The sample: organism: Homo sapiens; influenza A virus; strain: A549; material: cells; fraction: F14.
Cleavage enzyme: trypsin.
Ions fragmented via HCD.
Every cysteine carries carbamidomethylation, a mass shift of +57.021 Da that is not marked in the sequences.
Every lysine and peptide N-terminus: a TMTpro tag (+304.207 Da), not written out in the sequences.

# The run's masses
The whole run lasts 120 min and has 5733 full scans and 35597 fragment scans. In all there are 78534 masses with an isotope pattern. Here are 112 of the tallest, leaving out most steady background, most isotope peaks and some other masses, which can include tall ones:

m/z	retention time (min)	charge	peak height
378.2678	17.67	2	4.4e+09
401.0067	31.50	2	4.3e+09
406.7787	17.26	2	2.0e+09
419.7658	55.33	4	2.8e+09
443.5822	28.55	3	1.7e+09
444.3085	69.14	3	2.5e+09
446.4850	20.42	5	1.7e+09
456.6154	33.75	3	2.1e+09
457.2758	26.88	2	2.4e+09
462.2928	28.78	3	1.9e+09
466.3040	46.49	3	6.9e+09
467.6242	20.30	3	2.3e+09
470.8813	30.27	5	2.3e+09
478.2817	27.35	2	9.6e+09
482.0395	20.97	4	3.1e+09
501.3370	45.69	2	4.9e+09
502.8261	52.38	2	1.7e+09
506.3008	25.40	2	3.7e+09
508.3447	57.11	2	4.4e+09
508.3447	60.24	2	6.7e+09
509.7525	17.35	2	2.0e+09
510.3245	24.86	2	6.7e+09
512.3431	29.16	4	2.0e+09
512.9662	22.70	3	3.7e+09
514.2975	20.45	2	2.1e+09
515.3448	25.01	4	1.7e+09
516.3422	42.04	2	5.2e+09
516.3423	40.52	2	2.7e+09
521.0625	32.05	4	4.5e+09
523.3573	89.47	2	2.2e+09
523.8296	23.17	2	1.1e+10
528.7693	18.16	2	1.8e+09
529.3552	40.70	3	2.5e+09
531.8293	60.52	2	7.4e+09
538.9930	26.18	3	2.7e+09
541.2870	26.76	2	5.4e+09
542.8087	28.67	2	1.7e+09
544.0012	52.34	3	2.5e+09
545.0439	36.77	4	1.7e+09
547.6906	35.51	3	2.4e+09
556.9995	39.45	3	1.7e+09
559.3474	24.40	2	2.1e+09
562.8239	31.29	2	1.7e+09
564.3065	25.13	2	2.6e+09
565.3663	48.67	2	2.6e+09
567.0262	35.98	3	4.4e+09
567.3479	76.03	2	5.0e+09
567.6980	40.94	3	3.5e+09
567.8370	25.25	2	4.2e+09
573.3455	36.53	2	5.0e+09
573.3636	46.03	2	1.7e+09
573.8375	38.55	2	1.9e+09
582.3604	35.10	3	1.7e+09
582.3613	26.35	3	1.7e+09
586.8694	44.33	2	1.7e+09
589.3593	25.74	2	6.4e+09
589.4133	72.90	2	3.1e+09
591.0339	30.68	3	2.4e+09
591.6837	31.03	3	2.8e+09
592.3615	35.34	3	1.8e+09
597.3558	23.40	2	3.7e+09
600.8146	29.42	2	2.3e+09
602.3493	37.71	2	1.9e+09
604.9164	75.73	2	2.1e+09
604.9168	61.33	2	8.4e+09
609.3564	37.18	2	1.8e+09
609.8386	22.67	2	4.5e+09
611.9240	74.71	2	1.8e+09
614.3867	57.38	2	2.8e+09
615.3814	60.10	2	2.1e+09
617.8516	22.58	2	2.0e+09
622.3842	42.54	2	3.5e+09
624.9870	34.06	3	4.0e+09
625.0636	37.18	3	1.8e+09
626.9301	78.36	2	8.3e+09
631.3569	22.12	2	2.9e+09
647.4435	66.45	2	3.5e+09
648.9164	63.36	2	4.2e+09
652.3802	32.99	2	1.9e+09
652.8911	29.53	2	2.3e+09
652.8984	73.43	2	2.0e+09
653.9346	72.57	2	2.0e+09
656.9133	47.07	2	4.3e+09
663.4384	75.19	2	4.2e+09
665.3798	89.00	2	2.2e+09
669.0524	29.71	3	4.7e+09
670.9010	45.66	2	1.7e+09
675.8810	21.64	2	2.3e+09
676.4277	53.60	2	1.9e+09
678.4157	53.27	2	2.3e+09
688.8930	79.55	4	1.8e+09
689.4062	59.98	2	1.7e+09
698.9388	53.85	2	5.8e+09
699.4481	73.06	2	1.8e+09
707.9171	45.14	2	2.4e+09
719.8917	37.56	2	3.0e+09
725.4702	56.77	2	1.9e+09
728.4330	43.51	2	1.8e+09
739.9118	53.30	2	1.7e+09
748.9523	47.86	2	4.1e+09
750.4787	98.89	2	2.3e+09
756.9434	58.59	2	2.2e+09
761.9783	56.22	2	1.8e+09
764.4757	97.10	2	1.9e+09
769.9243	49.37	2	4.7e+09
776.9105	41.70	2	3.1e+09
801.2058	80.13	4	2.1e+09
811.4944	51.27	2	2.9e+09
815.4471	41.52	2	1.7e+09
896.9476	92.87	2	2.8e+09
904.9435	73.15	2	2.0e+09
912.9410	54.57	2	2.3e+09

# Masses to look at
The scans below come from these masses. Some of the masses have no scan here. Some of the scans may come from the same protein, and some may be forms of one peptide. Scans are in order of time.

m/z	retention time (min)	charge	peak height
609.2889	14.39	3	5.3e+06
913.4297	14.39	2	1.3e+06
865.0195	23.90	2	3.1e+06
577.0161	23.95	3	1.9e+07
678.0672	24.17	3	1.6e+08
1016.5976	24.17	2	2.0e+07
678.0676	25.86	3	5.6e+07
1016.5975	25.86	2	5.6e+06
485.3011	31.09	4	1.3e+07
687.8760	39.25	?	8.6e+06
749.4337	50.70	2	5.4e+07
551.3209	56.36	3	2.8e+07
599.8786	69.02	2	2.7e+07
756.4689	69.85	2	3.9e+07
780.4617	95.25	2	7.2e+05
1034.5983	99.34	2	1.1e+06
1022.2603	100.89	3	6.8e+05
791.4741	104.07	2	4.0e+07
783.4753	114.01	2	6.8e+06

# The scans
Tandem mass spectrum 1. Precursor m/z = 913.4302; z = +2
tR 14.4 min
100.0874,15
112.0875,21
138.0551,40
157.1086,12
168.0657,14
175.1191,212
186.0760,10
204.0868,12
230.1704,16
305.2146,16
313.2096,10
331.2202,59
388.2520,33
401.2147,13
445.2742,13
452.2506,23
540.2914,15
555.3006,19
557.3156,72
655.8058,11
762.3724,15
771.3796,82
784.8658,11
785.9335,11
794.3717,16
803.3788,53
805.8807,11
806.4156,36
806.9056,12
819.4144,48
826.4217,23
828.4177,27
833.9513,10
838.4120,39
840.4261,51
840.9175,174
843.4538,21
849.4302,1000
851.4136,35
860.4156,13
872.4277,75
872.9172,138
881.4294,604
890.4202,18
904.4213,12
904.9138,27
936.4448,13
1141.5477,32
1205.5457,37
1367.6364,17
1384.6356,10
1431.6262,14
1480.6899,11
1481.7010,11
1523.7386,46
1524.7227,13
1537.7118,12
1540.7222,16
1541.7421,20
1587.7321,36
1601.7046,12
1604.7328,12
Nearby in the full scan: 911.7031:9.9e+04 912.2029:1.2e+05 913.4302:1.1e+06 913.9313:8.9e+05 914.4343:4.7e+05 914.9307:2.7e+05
Explained peaks:
881.4294 p-CH4SO²⁺
175.1191 y1
557.3156 y4
331.2202 y2
1205.5457 b10-CH4SO
1587.7321 b13-CH4SO
904.9138 p-NH3²⁺
826.4217 y7-CH4SO
452.2506 b1
112.0875 immonium R-NH3
890.4202 y7
305.2146 intact tag
540.2914 y4-NH3
445.2742 b2-CH4SO
936.4448 b7
904.4213 p-H2O²⁺
157.1086 y1-H2O
313.2096 y2-H2O
Sequences that fit:
#1 M[Oxidation]GPSGGEGM[Oxidation]EPERR: good, 90%
From: LIM and SH3 domain protein 1 (LASP1, Q14847)

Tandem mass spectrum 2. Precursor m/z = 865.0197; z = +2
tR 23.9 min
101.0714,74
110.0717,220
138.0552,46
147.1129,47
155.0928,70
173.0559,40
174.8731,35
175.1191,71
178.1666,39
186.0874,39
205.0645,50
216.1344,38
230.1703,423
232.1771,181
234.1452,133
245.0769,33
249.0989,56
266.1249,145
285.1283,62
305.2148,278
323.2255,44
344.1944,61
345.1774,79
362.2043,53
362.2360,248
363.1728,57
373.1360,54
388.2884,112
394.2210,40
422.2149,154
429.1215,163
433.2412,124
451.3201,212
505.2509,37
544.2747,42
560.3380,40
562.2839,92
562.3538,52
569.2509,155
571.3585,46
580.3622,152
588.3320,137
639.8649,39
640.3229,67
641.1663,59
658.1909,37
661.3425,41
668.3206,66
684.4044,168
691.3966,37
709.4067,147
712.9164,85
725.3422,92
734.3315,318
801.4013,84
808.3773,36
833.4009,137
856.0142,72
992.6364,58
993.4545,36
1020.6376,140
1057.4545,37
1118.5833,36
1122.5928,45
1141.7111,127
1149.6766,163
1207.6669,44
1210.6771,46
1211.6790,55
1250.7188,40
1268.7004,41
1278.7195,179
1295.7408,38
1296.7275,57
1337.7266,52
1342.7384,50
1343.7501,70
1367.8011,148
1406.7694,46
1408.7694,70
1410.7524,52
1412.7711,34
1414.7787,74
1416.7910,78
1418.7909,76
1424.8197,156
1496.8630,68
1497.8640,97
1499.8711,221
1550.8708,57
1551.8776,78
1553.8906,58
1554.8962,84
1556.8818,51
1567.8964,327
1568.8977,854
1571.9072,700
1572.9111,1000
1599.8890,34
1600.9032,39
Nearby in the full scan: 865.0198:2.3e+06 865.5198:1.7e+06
Explained peaks:
305.2148 intact tag
362.2360 b1
451.3201 y1
1278.7195 b6
684.4044 y6²⁺
1149.6766 b5
580.3622 y2
1367.8011 y6
709.4067 y3
1020.6376 b4
588.3320 b3
1141.7111 y4
856.0142 p-H2O²⁺
992.6364 a4
562.3538 y2-H2O
571.3585 y4²⁺
1250.7188 a6
560.3380 a3
639.8649 b6²⁺
691.3966 y3-H2O
Sequences that fit:
#1 GPEKEEK: good, 90%
From: Nicotinamide N-methyltransferase (NNMT, P40261)

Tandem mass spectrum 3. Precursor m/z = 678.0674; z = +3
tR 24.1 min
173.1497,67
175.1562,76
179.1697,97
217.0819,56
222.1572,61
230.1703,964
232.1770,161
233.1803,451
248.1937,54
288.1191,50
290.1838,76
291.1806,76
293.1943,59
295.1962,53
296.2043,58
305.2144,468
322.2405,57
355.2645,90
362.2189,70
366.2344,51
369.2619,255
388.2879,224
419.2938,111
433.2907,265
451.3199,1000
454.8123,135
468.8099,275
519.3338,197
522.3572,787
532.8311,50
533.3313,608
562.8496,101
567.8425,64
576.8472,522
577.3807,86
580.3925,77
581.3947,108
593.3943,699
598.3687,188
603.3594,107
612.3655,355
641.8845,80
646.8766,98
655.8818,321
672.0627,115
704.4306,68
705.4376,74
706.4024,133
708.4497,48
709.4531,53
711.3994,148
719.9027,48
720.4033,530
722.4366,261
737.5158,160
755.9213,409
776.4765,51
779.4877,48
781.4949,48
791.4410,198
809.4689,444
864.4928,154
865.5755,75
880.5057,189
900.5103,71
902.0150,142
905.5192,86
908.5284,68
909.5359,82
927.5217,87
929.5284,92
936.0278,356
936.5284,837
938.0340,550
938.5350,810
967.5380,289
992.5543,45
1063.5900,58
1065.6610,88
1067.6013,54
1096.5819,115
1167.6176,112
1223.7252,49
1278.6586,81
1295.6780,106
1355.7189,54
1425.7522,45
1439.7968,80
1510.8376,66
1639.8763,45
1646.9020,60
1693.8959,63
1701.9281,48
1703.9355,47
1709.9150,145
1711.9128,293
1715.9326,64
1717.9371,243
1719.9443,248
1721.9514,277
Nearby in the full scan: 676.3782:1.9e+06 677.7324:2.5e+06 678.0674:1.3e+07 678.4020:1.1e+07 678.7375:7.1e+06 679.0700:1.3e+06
Explained peaks:
451.3199 y1
522.3572 y2
593.3943 y3
533.3313 b4²⁺
720.4033 b8²⁺
576.8472 b5²⁺
305.2144 intact tag
809.4689 y5
755.9213 b9²⁺
612.3655 b6²⁺
655.8818 b7²⁺
967.5380 y7
468.8099 b3²⁺
433.2907 b2²⁺
722.4366 y4
369.2619 b1²⁺
791.4410 b10²⁺
880.5057 y6
737.5158 b1
711.3994 b8-H2O²⁺
1096.5819 y8
672.0627 p-H2O³⁺
1167.6176 y9
603.3594 b6-H2O²⁺
1295.6780 y10
646.8766 b7-H2O²⁺
1065.6610 b4
1278.6586 y10-NH3
1439.7968 b8
865.5755 b2
704.4306 y4-H2O
1510.8376 b9
567.8425 b5-H2O²⁺
217.0819 ES internal
288.1191 AES internal
1223.7252 b6
Sequences that fit:
#1 KQAESASEAAK: firm, 99%
From: B-cell receptor-associated protein 31 (BCAP31, P51572)

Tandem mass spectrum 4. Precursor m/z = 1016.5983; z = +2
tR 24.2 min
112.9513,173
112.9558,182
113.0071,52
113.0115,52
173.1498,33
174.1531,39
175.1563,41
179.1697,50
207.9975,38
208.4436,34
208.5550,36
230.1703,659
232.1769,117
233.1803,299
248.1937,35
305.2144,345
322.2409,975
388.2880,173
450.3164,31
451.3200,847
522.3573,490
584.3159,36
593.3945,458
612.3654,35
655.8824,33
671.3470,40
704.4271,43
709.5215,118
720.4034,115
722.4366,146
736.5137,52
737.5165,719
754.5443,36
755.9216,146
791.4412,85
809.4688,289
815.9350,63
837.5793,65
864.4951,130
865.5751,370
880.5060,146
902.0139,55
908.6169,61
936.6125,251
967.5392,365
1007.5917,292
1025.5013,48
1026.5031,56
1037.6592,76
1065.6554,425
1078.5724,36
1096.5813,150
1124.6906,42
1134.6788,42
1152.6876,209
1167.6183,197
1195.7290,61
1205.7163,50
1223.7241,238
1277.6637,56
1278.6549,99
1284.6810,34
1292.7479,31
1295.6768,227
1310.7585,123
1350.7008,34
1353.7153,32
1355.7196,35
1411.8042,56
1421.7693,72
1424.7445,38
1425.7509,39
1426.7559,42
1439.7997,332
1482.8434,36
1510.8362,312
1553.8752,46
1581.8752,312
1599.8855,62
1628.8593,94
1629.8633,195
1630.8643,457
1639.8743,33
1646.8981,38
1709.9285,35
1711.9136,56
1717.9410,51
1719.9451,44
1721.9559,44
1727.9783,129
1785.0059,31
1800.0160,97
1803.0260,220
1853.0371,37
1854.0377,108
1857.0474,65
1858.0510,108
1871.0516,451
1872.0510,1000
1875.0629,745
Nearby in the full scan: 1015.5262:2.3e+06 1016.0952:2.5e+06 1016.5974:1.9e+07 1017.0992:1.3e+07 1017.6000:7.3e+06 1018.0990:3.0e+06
Same neutral mass as scan 3, at another charge and at about the same time. Shared peaks include scan 3's y3, y4, y5, y6, y7, y8, y9 and y10.
Explained peaks:
451.3200 y1
737.5165 b1
522.3573 y2
593.3945 y3
1065.6554 b4
865.5751 b2
967.5392 y7
305.2144 intact tag
1439.7997 b8
1510.8362 b9
1581.8752 b10
1007.5917 p-H2O²⁺
809.4688 y5
936.6125 b3
1223.7241 b6
1295.6768 y10
1152.6876 b5
1167.6183 y9
1096.5813 y8
722.4366 y4
880.5060 y6
755.9216 b9²⁺
1310.7585 b7
709.5215 a1
720.4034 b8²⁺
1278.6549 y10-NH3
791.4412 b10²⁺
1037.6592 a4
837.5793 a2
908.6169 a3
1195.7290 a6
1411.8042 a8
1277.6637 y10-H2O
1205.7163 b6-H2O
1553.8752 a10
704.4271 y4-H2O
1124.6906 a5
1134.6788 b5-H2O
1078.5724 y8-H2O
584.3159 y9²⁺
1482.8434 a9
612.3654 b6²⁺
655.8824 b7²⁺
1292.7479 b7-H2O
Sequences that fit:
#1 KQAESASEAAK: firm, 99%
From: B-cell receptor-associated protein 31 (BCAP31, P51572)

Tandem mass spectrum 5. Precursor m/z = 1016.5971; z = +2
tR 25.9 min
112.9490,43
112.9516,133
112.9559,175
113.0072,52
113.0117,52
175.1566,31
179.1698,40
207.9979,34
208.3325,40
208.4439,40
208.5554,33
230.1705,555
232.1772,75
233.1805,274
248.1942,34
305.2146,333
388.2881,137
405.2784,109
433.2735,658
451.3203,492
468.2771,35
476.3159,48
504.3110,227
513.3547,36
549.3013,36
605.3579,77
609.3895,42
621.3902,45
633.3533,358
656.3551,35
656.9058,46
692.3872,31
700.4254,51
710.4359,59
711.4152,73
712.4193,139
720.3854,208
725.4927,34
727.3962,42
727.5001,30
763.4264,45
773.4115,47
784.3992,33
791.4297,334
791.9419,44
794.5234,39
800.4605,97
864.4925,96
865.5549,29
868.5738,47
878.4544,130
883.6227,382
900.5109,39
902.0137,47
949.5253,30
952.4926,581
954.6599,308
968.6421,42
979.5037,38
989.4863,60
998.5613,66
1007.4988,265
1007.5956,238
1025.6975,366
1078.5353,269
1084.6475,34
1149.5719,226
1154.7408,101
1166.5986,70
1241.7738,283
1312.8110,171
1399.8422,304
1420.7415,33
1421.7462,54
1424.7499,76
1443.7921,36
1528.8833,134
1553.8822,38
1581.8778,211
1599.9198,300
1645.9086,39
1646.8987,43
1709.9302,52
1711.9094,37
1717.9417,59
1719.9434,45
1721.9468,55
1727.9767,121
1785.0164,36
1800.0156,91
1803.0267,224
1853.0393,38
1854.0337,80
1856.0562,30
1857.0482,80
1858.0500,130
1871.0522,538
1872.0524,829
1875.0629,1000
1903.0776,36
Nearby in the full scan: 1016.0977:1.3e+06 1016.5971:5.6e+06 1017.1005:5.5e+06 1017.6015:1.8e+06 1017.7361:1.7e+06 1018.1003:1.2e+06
Explained peaks:
433.2735 b1
451.3203 y1
883.6227 y2
1025.6975 y4
633.3533 b3
791.4297 b5
305.2146 intact tag
954.6599 y3
1399.8422 y8
1599.9198 y10
1241.7738 y6
1078.5353 b8
1007.4988 b7
1007.5956 p-H2O²⁺
504.3110 b2
1149.5719 b9
1581.8778 b10
720.3854 b4
1312.8110 y7
1528.8833 y9
878.4544 b6
405.2784 a1
1154.7408 y5
800.4605 y10²⁺
605.3579 a3
989.4863 b7-H2O
700.4254 y8²⁺
476.3159 a2
773.4115 b5-H2O
656.9058 y7²⁺
763.4264 a5
621.3902 y6²⁺
1553.8822 a10
979.5037 a7
692.3872 a4
Sequences that fit:
#1 QAESASEAAKK: firm, 99%
From: B-cell receptor-associated protein 31 (BCAP31, P51572)

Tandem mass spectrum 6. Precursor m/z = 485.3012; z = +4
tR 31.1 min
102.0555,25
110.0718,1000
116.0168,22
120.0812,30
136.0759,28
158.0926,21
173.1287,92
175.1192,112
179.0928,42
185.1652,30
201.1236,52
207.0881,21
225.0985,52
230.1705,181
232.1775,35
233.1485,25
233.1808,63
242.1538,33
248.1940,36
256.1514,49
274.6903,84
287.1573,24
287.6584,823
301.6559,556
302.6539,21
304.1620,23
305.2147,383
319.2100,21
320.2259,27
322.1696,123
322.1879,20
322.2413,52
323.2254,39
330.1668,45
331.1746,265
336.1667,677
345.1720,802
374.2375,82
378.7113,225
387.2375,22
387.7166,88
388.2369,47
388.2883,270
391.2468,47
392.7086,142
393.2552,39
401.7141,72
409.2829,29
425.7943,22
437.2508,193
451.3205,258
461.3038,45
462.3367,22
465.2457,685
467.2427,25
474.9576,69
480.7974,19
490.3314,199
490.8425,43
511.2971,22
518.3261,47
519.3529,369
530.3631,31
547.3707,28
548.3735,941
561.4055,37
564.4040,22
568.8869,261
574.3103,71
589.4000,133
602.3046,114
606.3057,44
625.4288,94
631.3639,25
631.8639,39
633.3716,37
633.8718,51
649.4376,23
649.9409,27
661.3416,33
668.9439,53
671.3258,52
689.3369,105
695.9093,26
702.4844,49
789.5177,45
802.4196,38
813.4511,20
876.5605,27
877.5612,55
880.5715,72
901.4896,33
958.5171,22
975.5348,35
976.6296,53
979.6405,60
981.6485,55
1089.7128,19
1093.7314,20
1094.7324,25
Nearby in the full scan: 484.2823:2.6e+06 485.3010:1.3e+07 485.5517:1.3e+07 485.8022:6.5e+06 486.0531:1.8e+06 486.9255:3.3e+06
Explained peaks:
110.0718 immonium H
548.3735 y2
345.1720 b3²⁺
465.2457 b1
336.1667 b3-H2O²⁺
301.6559 b2²⁺
305.2147 intact tag
519.3529 y4²⁺
568.8869 y5²⁺
451.3205 y1
490.3314 GK internal
437.2508 a1
392.7086 b4-H2O²⁺
589.4000 VGK internal
602.3046 b2
689.3369 b3
625.4288 y6²⁺
173.1287 SL-CO internal
274.6903 y2²⁺
401.7141 b4²⁺
574.3103 a2
668.9439 y7²⁺
201.1236 SL internal
671.3258 b3-H2O
225.0985 HS internal
702.4844 LVGK internal
490.8425 y3²⁺
802.4196 b4
661.3416 a3
901.4896 b5
530.3631 y2-H2O
695.9093 b7²⁺
958.5171 b6
462.3367 GK-CO internal
207.0881 HS-H2O internal
480.7974 p-H2O⁴⁺
Sequences that fit:
#1 CHSLVGKPK: firm, 99%
From: Caspase-6 (CASP6, P55212)

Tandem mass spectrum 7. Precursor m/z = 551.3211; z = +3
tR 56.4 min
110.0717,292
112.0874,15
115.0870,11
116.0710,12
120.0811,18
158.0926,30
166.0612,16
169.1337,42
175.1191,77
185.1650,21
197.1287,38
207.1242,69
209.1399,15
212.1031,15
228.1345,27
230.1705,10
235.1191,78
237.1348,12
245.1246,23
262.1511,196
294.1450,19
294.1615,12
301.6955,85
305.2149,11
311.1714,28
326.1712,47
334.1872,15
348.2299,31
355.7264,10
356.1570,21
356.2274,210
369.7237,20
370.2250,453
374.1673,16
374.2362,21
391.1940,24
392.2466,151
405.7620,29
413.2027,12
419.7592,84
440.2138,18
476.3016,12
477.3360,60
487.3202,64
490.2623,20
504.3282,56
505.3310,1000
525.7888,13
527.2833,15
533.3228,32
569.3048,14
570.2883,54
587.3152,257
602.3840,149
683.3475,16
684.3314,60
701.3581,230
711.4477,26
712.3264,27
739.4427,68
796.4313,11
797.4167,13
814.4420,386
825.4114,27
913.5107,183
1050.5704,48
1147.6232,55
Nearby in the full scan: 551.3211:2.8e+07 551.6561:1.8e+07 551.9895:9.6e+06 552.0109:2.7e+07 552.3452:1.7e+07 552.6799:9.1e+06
Explained peaks:
505.3310 b2
370.2250 b4²⁺
814.4420 y7
110.0717 immonium H
587.3152 y5
701.3581 y6
262.1511 y2
913.5107 y8
392.2466 b1
602.3840 b3
419.7592 b5²⁺
235.1191 PH internal
175.1191 y1
207.1242 PH-CO internal
739.4427 b4
487.3202 b2-H2O
477.3360 a2
684.3314 y6-NH3
1147.6232 y10
570.2883 y5-NH3
1050.5704 y9
326.1712 PVE internal
169.1337 PV-CO internal
197.1287 PV internal
533.3228 b7²⁺
158.0926 y1-NH3
311.1714 NPV internal
228.1345 IN internal
711.4477 a4
391.1940 y3
245.1246 y2-NH3
490.2623 y4
440.2138 NPVE internal
374.1673 y3-NH3
683.3475 y6-H2O
112.0874 immonium R-NH3
334.1872 PHV internal
209.1399 HV-CO internal
212.1031 NP internal
569.3048 y5-H2O
525.7888 y9²⁺
797.4167 y7-NH3
413.2027 PVES internal
294.1615 y5²⁺
237.1348 HV internal
476.3016 b6²⁺
796.4313 y7-H2O
305.2149 intact tag
Sequences that fit:
#1 SLPHVINPVESR: firm, 99%
From: GPI-anchor transamidase component PIGS (PIGS, Q96S52)

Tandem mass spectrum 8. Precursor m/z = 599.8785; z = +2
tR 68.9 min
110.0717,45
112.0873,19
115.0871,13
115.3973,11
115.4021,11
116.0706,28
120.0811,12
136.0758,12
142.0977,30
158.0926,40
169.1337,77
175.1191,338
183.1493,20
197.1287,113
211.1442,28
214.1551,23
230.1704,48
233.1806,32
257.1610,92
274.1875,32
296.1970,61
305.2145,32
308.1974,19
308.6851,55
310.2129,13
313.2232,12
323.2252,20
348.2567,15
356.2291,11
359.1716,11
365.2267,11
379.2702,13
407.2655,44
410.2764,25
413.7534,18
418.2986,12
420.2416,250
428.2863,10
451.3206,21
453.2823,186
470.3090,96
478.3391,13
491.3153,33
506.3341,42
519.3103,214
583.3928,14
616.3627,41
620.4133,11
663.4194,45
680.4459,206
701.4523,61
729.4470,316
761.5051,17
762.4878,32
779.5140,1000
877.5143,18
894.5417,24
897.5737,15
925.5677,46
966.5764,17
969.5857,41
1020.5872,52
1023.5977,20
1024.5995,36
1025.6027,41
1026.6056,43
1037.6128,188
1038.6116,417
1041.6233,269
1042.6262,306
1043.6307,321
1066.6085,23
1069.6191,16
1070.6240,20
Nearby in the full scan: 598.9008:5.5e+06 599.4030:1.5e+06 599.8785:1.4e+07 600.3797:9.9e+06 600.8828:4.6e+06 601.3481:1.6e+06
Explained peaks:
779.5140 y7
175.1191 y1
729.4470 b4
420.2416 b1
519.3103 b2
680.4459 y6
453.2823 y4-NH3
197.1287 VP internal
470.3090 y4
257.1610 y2-NH3
169.1337 VP-CO internal
296.1970 PVV internal
701.4523 a4
925.5677 b6
663.4194 y6-NH3
407.2655 VPLP internal
506.3341 PLPVV internal
616.3627 b3
158.0926 y1-NH3
491.3153 a2
305.2145 intact tag
274.1875 y2
762.4878 y7-NH3
211.1442 PL internal
183.1493 PL-CO internal
308.1974 PLP internal
112.0873 immonium R-NH3
897.5737 a6
583.3928 y5
310.2129 VPL internal
356.2291 y3-NH3
Sequences that fit:
#1 DVPLPVVR: firm, 99%
From: Protein polybromo-1 (PBRM1, Q86U86)

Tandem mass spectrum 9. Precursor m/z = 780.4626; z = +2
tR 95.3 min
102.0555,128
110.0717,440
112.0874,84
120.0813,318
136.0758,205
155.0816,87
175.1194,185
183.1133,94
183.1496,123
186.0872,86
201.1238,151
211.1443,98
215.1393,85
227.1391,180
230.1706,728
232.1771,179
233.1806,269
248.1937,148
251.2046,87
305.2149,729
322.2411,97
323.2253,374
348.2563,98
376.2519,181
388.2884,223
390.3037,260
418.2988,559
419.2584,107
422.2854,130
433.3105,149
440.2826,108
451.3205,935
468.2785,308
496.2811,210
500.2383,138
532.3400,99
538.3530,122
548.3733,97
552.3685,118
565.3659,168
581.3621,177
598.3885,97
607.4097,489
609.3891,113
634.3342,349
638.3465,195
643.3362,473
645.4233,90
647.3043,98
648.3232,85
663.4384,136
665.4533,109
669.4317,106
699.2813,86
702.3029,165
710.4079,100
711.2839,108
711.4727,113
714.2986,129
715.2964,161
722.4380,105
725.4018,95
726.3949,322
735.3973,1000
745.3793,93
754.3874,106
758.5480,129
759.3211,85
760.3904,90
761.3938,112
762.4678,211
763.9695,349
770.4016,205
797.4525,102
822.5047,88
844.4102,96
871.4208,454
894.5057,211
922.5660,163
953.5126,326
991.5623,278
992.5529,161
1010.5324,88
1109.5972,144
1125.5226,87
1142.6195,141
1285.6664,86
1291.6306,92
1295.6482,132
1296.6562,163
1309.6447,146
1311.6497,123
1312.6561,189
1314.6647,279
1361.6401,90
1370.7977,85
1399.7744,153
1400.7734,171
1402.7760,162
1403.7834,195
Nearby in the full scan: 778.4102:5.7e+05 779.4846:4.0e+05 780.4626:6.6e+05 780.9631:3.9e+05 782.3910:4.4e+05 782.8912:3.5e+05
Explained peaks:
451.3205 y1
305.2149 intact tag
418.2988 b1
607.4097 y3
953.5126 b5
120.0813 immonium F
390.3037 a1
565.3659 b2
433.3105 y1-H2O
1109.5972 b7
1142.6195 y7
722.4380 y4
725.4018 b3
1010.5324 b6
Sequences that fit:
#1 IFCLDGVK: firm, 99%
From: Nicotinamide N-methyltransferase (NNMT, P40261)

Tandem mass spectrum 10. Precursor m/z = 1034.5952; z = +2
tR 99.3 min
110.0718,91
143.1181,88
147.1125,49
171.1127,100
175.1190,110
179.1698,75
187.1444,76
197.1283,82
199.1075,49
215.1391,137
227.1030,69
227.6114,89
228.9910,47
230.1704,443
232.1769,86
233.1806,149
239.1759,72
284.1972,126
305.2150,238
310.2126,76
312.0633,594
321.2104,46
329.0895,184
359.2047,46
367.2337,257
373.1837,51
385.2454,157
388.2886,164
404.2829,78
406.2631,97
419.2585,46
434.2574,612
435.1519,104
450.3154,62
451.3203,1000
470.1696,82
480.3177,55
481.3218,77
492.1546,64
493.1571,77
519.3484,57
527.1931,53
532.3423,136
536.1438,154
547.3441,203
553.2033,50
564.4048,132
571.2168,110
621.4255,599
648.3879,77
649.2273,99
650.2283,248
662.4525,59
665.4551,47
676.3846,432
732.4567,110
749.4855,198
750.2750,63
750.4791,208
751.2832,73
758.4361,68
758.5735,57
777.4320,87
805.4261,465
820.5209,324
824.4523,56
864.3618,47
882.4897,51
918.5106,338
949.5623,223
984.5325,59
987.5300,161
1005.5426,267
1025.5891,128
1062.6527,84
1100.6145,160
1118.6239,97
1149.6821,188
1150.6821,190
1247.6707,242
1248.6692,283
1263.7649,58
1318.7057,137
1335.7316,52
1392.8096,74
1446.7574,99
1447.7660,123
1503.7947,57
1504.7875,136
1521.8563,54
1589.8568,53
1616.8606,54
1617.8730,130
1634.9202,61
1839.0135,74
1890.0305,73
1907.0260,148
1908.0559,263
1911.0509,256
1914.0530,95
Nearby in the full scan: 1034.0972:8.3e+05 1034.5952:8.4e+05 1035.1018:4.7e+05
Explained peaks: no assignments
Sequences that fit: no reliable match

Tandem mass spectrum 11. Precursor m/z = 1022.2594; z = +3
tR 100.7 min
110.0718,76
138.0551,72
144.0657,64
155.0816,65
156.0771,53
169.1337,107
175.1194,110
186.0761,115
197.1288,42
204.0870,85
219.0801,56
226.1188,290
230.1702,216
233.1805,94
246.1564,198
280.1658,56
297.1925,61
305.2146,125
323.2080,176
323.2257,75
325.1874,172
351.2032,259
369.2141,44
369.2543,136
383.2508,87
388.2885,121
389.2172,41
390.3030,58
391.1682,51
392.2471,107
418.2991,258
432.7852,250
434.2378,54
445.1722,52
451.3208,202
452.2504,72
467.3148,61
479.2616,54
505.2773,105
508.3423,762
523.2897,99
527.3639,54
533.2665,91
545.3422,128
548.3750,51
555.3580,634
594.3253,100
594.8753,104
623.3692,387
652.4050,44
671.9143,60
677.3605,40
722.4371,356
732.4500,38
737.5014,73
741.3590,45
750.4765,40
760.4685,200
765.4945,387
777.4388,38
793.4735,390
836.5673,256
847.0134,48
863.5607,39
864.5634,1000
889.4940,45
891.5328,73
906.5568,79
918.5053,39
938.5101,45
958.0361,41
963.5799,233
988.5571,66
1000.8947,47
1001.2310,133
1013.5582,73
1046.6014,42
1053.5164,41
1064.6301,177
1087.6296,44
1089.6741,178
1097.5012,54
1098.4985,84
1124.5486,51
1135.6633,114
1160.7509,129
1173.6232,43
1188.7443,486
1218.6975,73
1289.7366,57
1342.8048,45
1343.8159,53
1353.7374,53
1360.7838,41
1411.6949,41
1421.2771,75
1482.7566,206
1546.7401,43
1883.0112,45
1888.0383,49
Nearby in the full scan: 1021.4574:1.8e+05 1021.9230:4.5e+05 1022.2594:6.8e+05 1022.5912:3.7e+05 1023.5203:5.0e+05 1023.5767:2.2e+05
Explained peaks:
864.5634 b5
508.3423 y2
555.3580 b2
1188.7443 b8
793.4735 y5
623.3692 y3
765.4945 b4
722.4371 y4
226.1188 PQ internal
351.2032 VPGP internal
418.2991 b1
836.5673 a5
432.7852 b5²⁺
963.5799 y7
451.3208 y1
1089.6741 b7
1064.6301 y8
325.1874 VPQ internal
1160.7509 a8
545.3422 b7²⁺
305.2146 intact tag
1135.6633 y9
169.1337 VP-CO internal
594.8753 b8²⁺
523.2897 PGPVTA internal
383.2508 b4²⁺
906.5568 y6
110.0718 immonium H
737.5014 a4
891.5328 b15²⁺
1218.6975 y10-CH4SO
452.2504 PGPVT internal
155.0816 PG internal
671.9143 b10²⁺
390.3030 a1
1289.7366 y11-CH4SO
219.0801 AM[Oxidation] internal
527.3639 a2
479.2616 PQVPG internal
1353.7374 y11
847.0134 b14-H2O²⁺
938.5101 y17²⁺
652.4050 b3
369.2141 PVTA internal
197.1288 VP internal
1360.7838 y12-CH4SO
Sequences that fit:
#1 IHPLVPQVPGPVTAAM[Oxidation]ATGLAVN[Deamidated]GK with an M+1 precursor: good, 90%
From: Chromodomain Y-like protein (CDYL, Q9Y232)

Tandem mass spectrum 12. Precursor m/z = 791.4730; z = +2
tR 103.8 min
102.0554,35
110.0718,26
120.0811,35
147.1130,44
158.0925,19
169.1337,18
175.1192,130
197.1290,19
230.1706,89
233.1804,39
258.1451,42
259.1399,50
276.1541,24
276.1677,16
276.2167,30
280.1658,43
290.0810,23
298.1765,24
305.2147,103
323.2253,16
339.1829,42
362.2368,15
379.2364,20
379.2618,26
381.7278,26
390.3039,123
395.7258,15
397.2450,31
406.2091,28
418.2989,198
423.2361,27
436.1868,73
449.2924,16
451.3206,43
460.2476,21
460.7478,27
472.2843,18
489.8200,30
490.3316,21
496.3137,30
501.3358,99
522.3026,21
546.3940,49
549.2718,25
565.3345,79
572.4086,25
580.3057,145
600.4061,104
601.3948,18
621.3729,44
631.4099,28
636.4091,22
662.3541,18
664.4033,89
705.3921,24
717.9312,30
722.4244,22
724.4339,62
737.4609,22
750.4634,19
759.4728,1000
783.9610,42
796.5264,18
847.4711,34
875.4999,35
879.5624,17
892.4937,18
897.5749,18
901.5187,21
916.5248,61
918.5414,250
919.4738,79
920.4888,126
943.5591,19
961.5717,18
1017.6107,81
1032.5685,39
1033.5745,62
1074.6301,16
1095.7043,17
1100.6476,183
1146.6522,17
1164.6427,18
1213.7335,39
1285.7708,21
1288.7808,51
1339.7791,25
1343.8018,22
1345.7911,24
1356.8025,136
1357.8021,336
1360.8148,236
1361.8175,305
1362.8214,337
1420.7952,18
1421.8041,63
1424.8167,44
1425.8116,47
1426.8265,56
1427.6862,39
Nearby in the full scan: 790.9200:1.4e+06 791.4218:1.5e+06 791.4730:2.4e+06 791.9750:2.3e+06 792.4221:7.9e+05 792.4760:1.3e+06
Explained peaks:
759.4728 p-CH4SO²⁺
918.5414 y8
418.2989 b1
1100.6476 y10-CH4SO
175.1192 y1
390.3039 a1
600.4061 b3-CH4SO
305.2147 intact tag
501.3358 b2-CH4SO
664.4033 b3
1017.6107 y9
565.3345 b2
259.1399 y2-NH3
621.3729 y5
280.1658 PVT-H2O internal
120.0811 immonium F
397.2450 VPVT internal
496.3137 PVTVV internal
406.2091 y3-NH3
423.2361 y3
705.3921 y6-NH3
298.1765 PVT internal
636.4091 a3
722.4244 y6
522.3026 y4
901.5187 y8-NH3
158.0925 y1-NH3
943.5591 b6-H2O
897.5749 b6-CH4SO
961.5717 b6
1164.6427 y10
796.5264 b5-CH4SO
1095.7043 b8-CH4SO
276.1677 y2
Sequences that fit:
#1 LM[Oxidation]VPVTVVFTR: firm, 99%
From: GPI-anchor transamidase component PIGS (PIGS, Q96S52)

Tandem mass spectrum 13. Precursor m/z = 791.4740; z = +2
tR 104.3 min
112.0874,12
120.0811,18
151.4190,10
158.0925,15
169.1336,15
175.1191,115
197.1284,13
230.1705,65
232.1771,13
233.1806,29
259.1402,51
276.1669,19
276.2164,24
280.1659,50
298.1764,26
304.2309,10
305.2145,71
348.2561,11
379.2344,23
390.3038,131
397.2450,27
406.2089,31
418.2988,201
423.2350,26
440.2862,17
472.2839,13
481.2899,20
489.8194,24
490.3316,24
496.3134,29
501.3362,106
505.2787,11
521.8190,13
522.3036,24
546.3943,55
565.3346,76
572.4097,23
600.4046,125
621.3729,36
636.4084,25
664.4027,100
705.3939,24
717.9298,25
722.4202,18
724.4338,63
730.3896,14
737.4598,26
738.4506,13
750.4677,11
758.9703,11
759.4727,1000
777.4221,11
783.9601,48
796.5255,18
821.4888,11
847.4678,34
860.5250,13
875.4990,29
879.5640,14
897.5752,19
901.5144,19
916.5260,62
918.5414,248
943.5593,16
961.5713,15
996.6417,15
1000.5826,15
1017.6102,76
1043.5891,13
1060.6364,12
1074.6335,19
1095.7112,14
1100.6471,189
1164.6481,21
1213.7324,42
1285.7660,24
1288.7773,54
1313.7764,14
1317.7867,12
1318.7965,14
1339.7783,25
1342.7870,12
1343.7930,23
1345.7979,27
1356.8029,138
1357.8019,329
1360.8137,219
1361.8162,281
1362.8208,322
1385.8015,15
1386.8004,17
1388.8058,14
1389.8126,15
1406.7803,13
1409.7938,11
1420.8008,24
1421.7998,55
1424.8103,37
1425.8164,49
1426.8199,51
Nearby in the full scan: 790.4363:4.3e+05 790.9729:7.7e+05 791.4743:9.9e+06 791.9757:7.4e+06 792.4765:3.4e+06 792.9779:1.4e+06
The same precursor as scan 12. Shared peaks include that scan's y2, y3, y4, y5, y6, y8, y9 and y10.
Explained peaks:
759.4727 p-CH4SO²⁺
918.5414 y8
418.2988 b1
1100.6471 y10-CH4SO
390.3038 a1
600.4046 b3-CH4SO
175.1191 y1
501.3362 b2-CH4SO
664.4027 b3
565.3346 b2
1017.6102 y9
305.2145 intact tag
1288.7773 b9-H2O
259.1402 y2-NH3
280.1659 PVT-H2O internal
621.3729 y5
406.2089 y3-NH3
496.3134 PVTVV internal
397.2450 VPVT internal
423.2350 y3
298.1764 PVT internal
636.4084 a3
522.3036 y4
705.3939 y6-NH3
1164.6481 y10
901.5144 y8-NH3
897.5752 b6-CH4SO
276.1669 y2
796.5255 b5-CH4SO
120.0811 immonium F
722.4202 y6
943.5593 b6-H2O
961.5713 b6
1389.8126 b10-H2O
1000.5826 y9-NH3
158.0925 y1-NH3
996.6417 b7-CH4SO
1095.7112 b8-CH4SO
860.5250 b5
1060.6364 b7
112.0874 immonium R-NH3
821.4888 y7
505.2787 y4-NH3
Sequences that fit:
#1 LM[Oxidation]VPVTVVFTR: firm, 99%
From: GPI-anchor transamidase component PIGS (PIGS, Q96S52)

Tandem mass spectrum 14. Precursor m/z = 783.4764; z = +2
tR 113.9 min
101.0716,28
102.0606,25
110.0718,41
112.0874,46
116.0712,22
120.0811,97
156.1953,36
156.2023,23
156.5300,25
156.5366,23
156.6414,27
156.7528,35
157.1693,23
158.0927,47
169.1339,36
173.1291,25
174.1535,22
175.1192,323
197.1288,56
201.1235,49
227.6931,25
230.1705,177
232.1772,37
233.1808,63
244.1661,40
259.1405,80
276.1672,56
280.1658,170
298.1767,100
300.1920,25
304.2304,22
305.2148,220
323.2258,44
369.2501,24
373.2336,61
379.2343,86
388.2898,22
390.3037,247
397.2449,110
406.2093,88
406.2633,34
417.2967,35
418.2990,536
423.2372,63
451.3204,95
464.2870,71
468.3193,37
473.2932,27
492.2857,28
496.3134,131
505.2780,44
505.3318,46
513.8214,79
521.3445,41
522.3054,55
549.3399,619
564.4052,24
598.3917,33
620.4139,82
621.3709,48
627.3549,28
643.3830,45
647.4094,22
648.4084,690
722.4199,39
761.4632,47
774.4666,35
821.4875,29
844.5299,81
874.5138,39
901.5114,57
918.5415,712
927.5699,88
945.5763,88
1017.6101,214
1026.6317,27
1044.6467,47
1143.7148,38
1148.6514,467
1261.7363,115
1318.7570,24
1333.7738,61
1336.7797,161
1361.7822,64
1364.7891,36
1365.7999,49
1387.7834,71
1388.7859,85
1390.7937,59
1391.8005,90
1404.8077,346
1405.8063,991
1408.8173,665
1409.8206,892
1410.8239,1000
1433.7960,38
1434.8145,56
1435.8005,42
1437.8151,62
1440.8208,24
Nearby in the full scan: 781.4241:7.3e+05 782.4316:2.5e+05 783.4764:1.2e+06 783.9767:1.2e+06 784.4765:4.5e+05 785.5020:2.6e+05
Compared with scan 12, this peptide measures about 15.99 Da lighter. Shared peaks include that scan's y1, y2, y3, y4, y5, y6, y8 and y9. Shifted by that mass: that scan's b2 to 549.3399, b3 to 648.4084, b6 to 945.5763, y10 to 1148.6514.
Explained peaks:
918.5415 y8
648.4084 b3
549.3399 b2
418.2990 b1
1148.6514 y10
175.1192 y1
390.3037 a1
305.2148 intact tag
1017.6101 y9
280.1658 PVT-H2O internal
496.3134 PVTVV internal
397.2449 VPVT internal
298.1767 PVT internal
120.0811 immonium F
927.5699 b6-H2O
945.5763 b6
406.2093 y3-NH3
620.4139 a3
844.5299 b5
259.1405 y2-NH3
423.2372 y3
901.5114 y8-NH3
197.1288 VP internal
276.1672 y2
522.3054 y4
201.1235 VT internal
621.3709 y5
158.0927 y1-NH3
1044.6467 b7
112.0874 immonium R-NH3
643.3830 PVTVVF internal
505.2780 y4-NH3
521.3445 a2
722.4199 y6
1143.7148 b8
169.1339 VP-CO internal
774.4666 p-H2O²⁺
821.4875 y7
1026.6317 b7-H2O
173.1291 VT-CO internal
300.1920 VTV internal
Sequences that fit:
#1 LMVPVTVVFTR: firm, 99%
From: GPI-anchor transamidase component PIGS (PIGS, Q96S52)

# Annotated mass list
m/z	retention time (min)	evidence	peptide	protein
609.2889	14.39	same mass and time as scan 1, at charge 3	M[Oxidation]GPSGGEGM[Oxidation]EPERR	LASP1
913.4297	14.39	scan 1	M[Oxidation]GPSGGEGM[Oxidation]EPERR	LASP1
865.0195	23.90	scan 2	GPEKEEK	NNMT
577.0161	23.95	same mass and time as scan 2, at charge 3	GPEKEEK	NNMT
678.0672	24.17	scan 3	KQAESASEAAK	BCAP31
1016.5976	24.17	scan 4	KQAESASEAAK	BCAP31
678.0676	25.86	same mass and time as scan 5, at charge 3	QAESASEAAKK	BCAP31
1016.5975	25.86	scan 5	QAESASEAAKK	BCAP31
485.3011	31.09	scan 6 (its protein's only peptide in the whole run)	CHSLVGKPK	CASP6 (rests on one peptide)
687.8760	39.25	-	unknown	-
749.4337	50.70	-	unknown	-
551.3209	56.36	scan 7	SLPHVINPVESR	PIGS
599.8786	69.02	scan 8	DVPLPVVR	PBRM1
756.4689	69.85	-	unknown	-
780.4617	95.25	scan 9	IFCLDGVK	NNMT
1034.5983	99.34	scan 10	unknown	-
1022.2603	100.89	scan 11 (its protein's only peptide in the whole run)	IHPLVPQVPGPVTAAM[Oxidation]ATGLAVN[Deamidated]GK with an M+1 precursor	CDYL (rests on one peptide)
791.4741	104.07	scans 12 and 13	LM[Oxidation]VPVTVVFTR	PIGS
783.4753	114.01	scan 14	LMVPVTVVFTR	PIGS

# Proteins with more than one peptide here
- Scans 2 and 9: 2 peptides of Nicotinamide N-methyltransferase (NNMT, P40261). These scans cover residues 48-55 and 124-130 of its 264 residues.
- Scans 3, 4 and 5: 2 peptides of B-cell receptor-associated protein 31 (BCAP31, P51572). These scans cover residues 138-149 of its 246 residues.
- Scans 7, 12, 13 and 14: 2 peptides of GPI-anchor transamidase component PIGS (PIGS, Q96S52). These scans cover residues 61-71 and 299-310 of its 555 residues.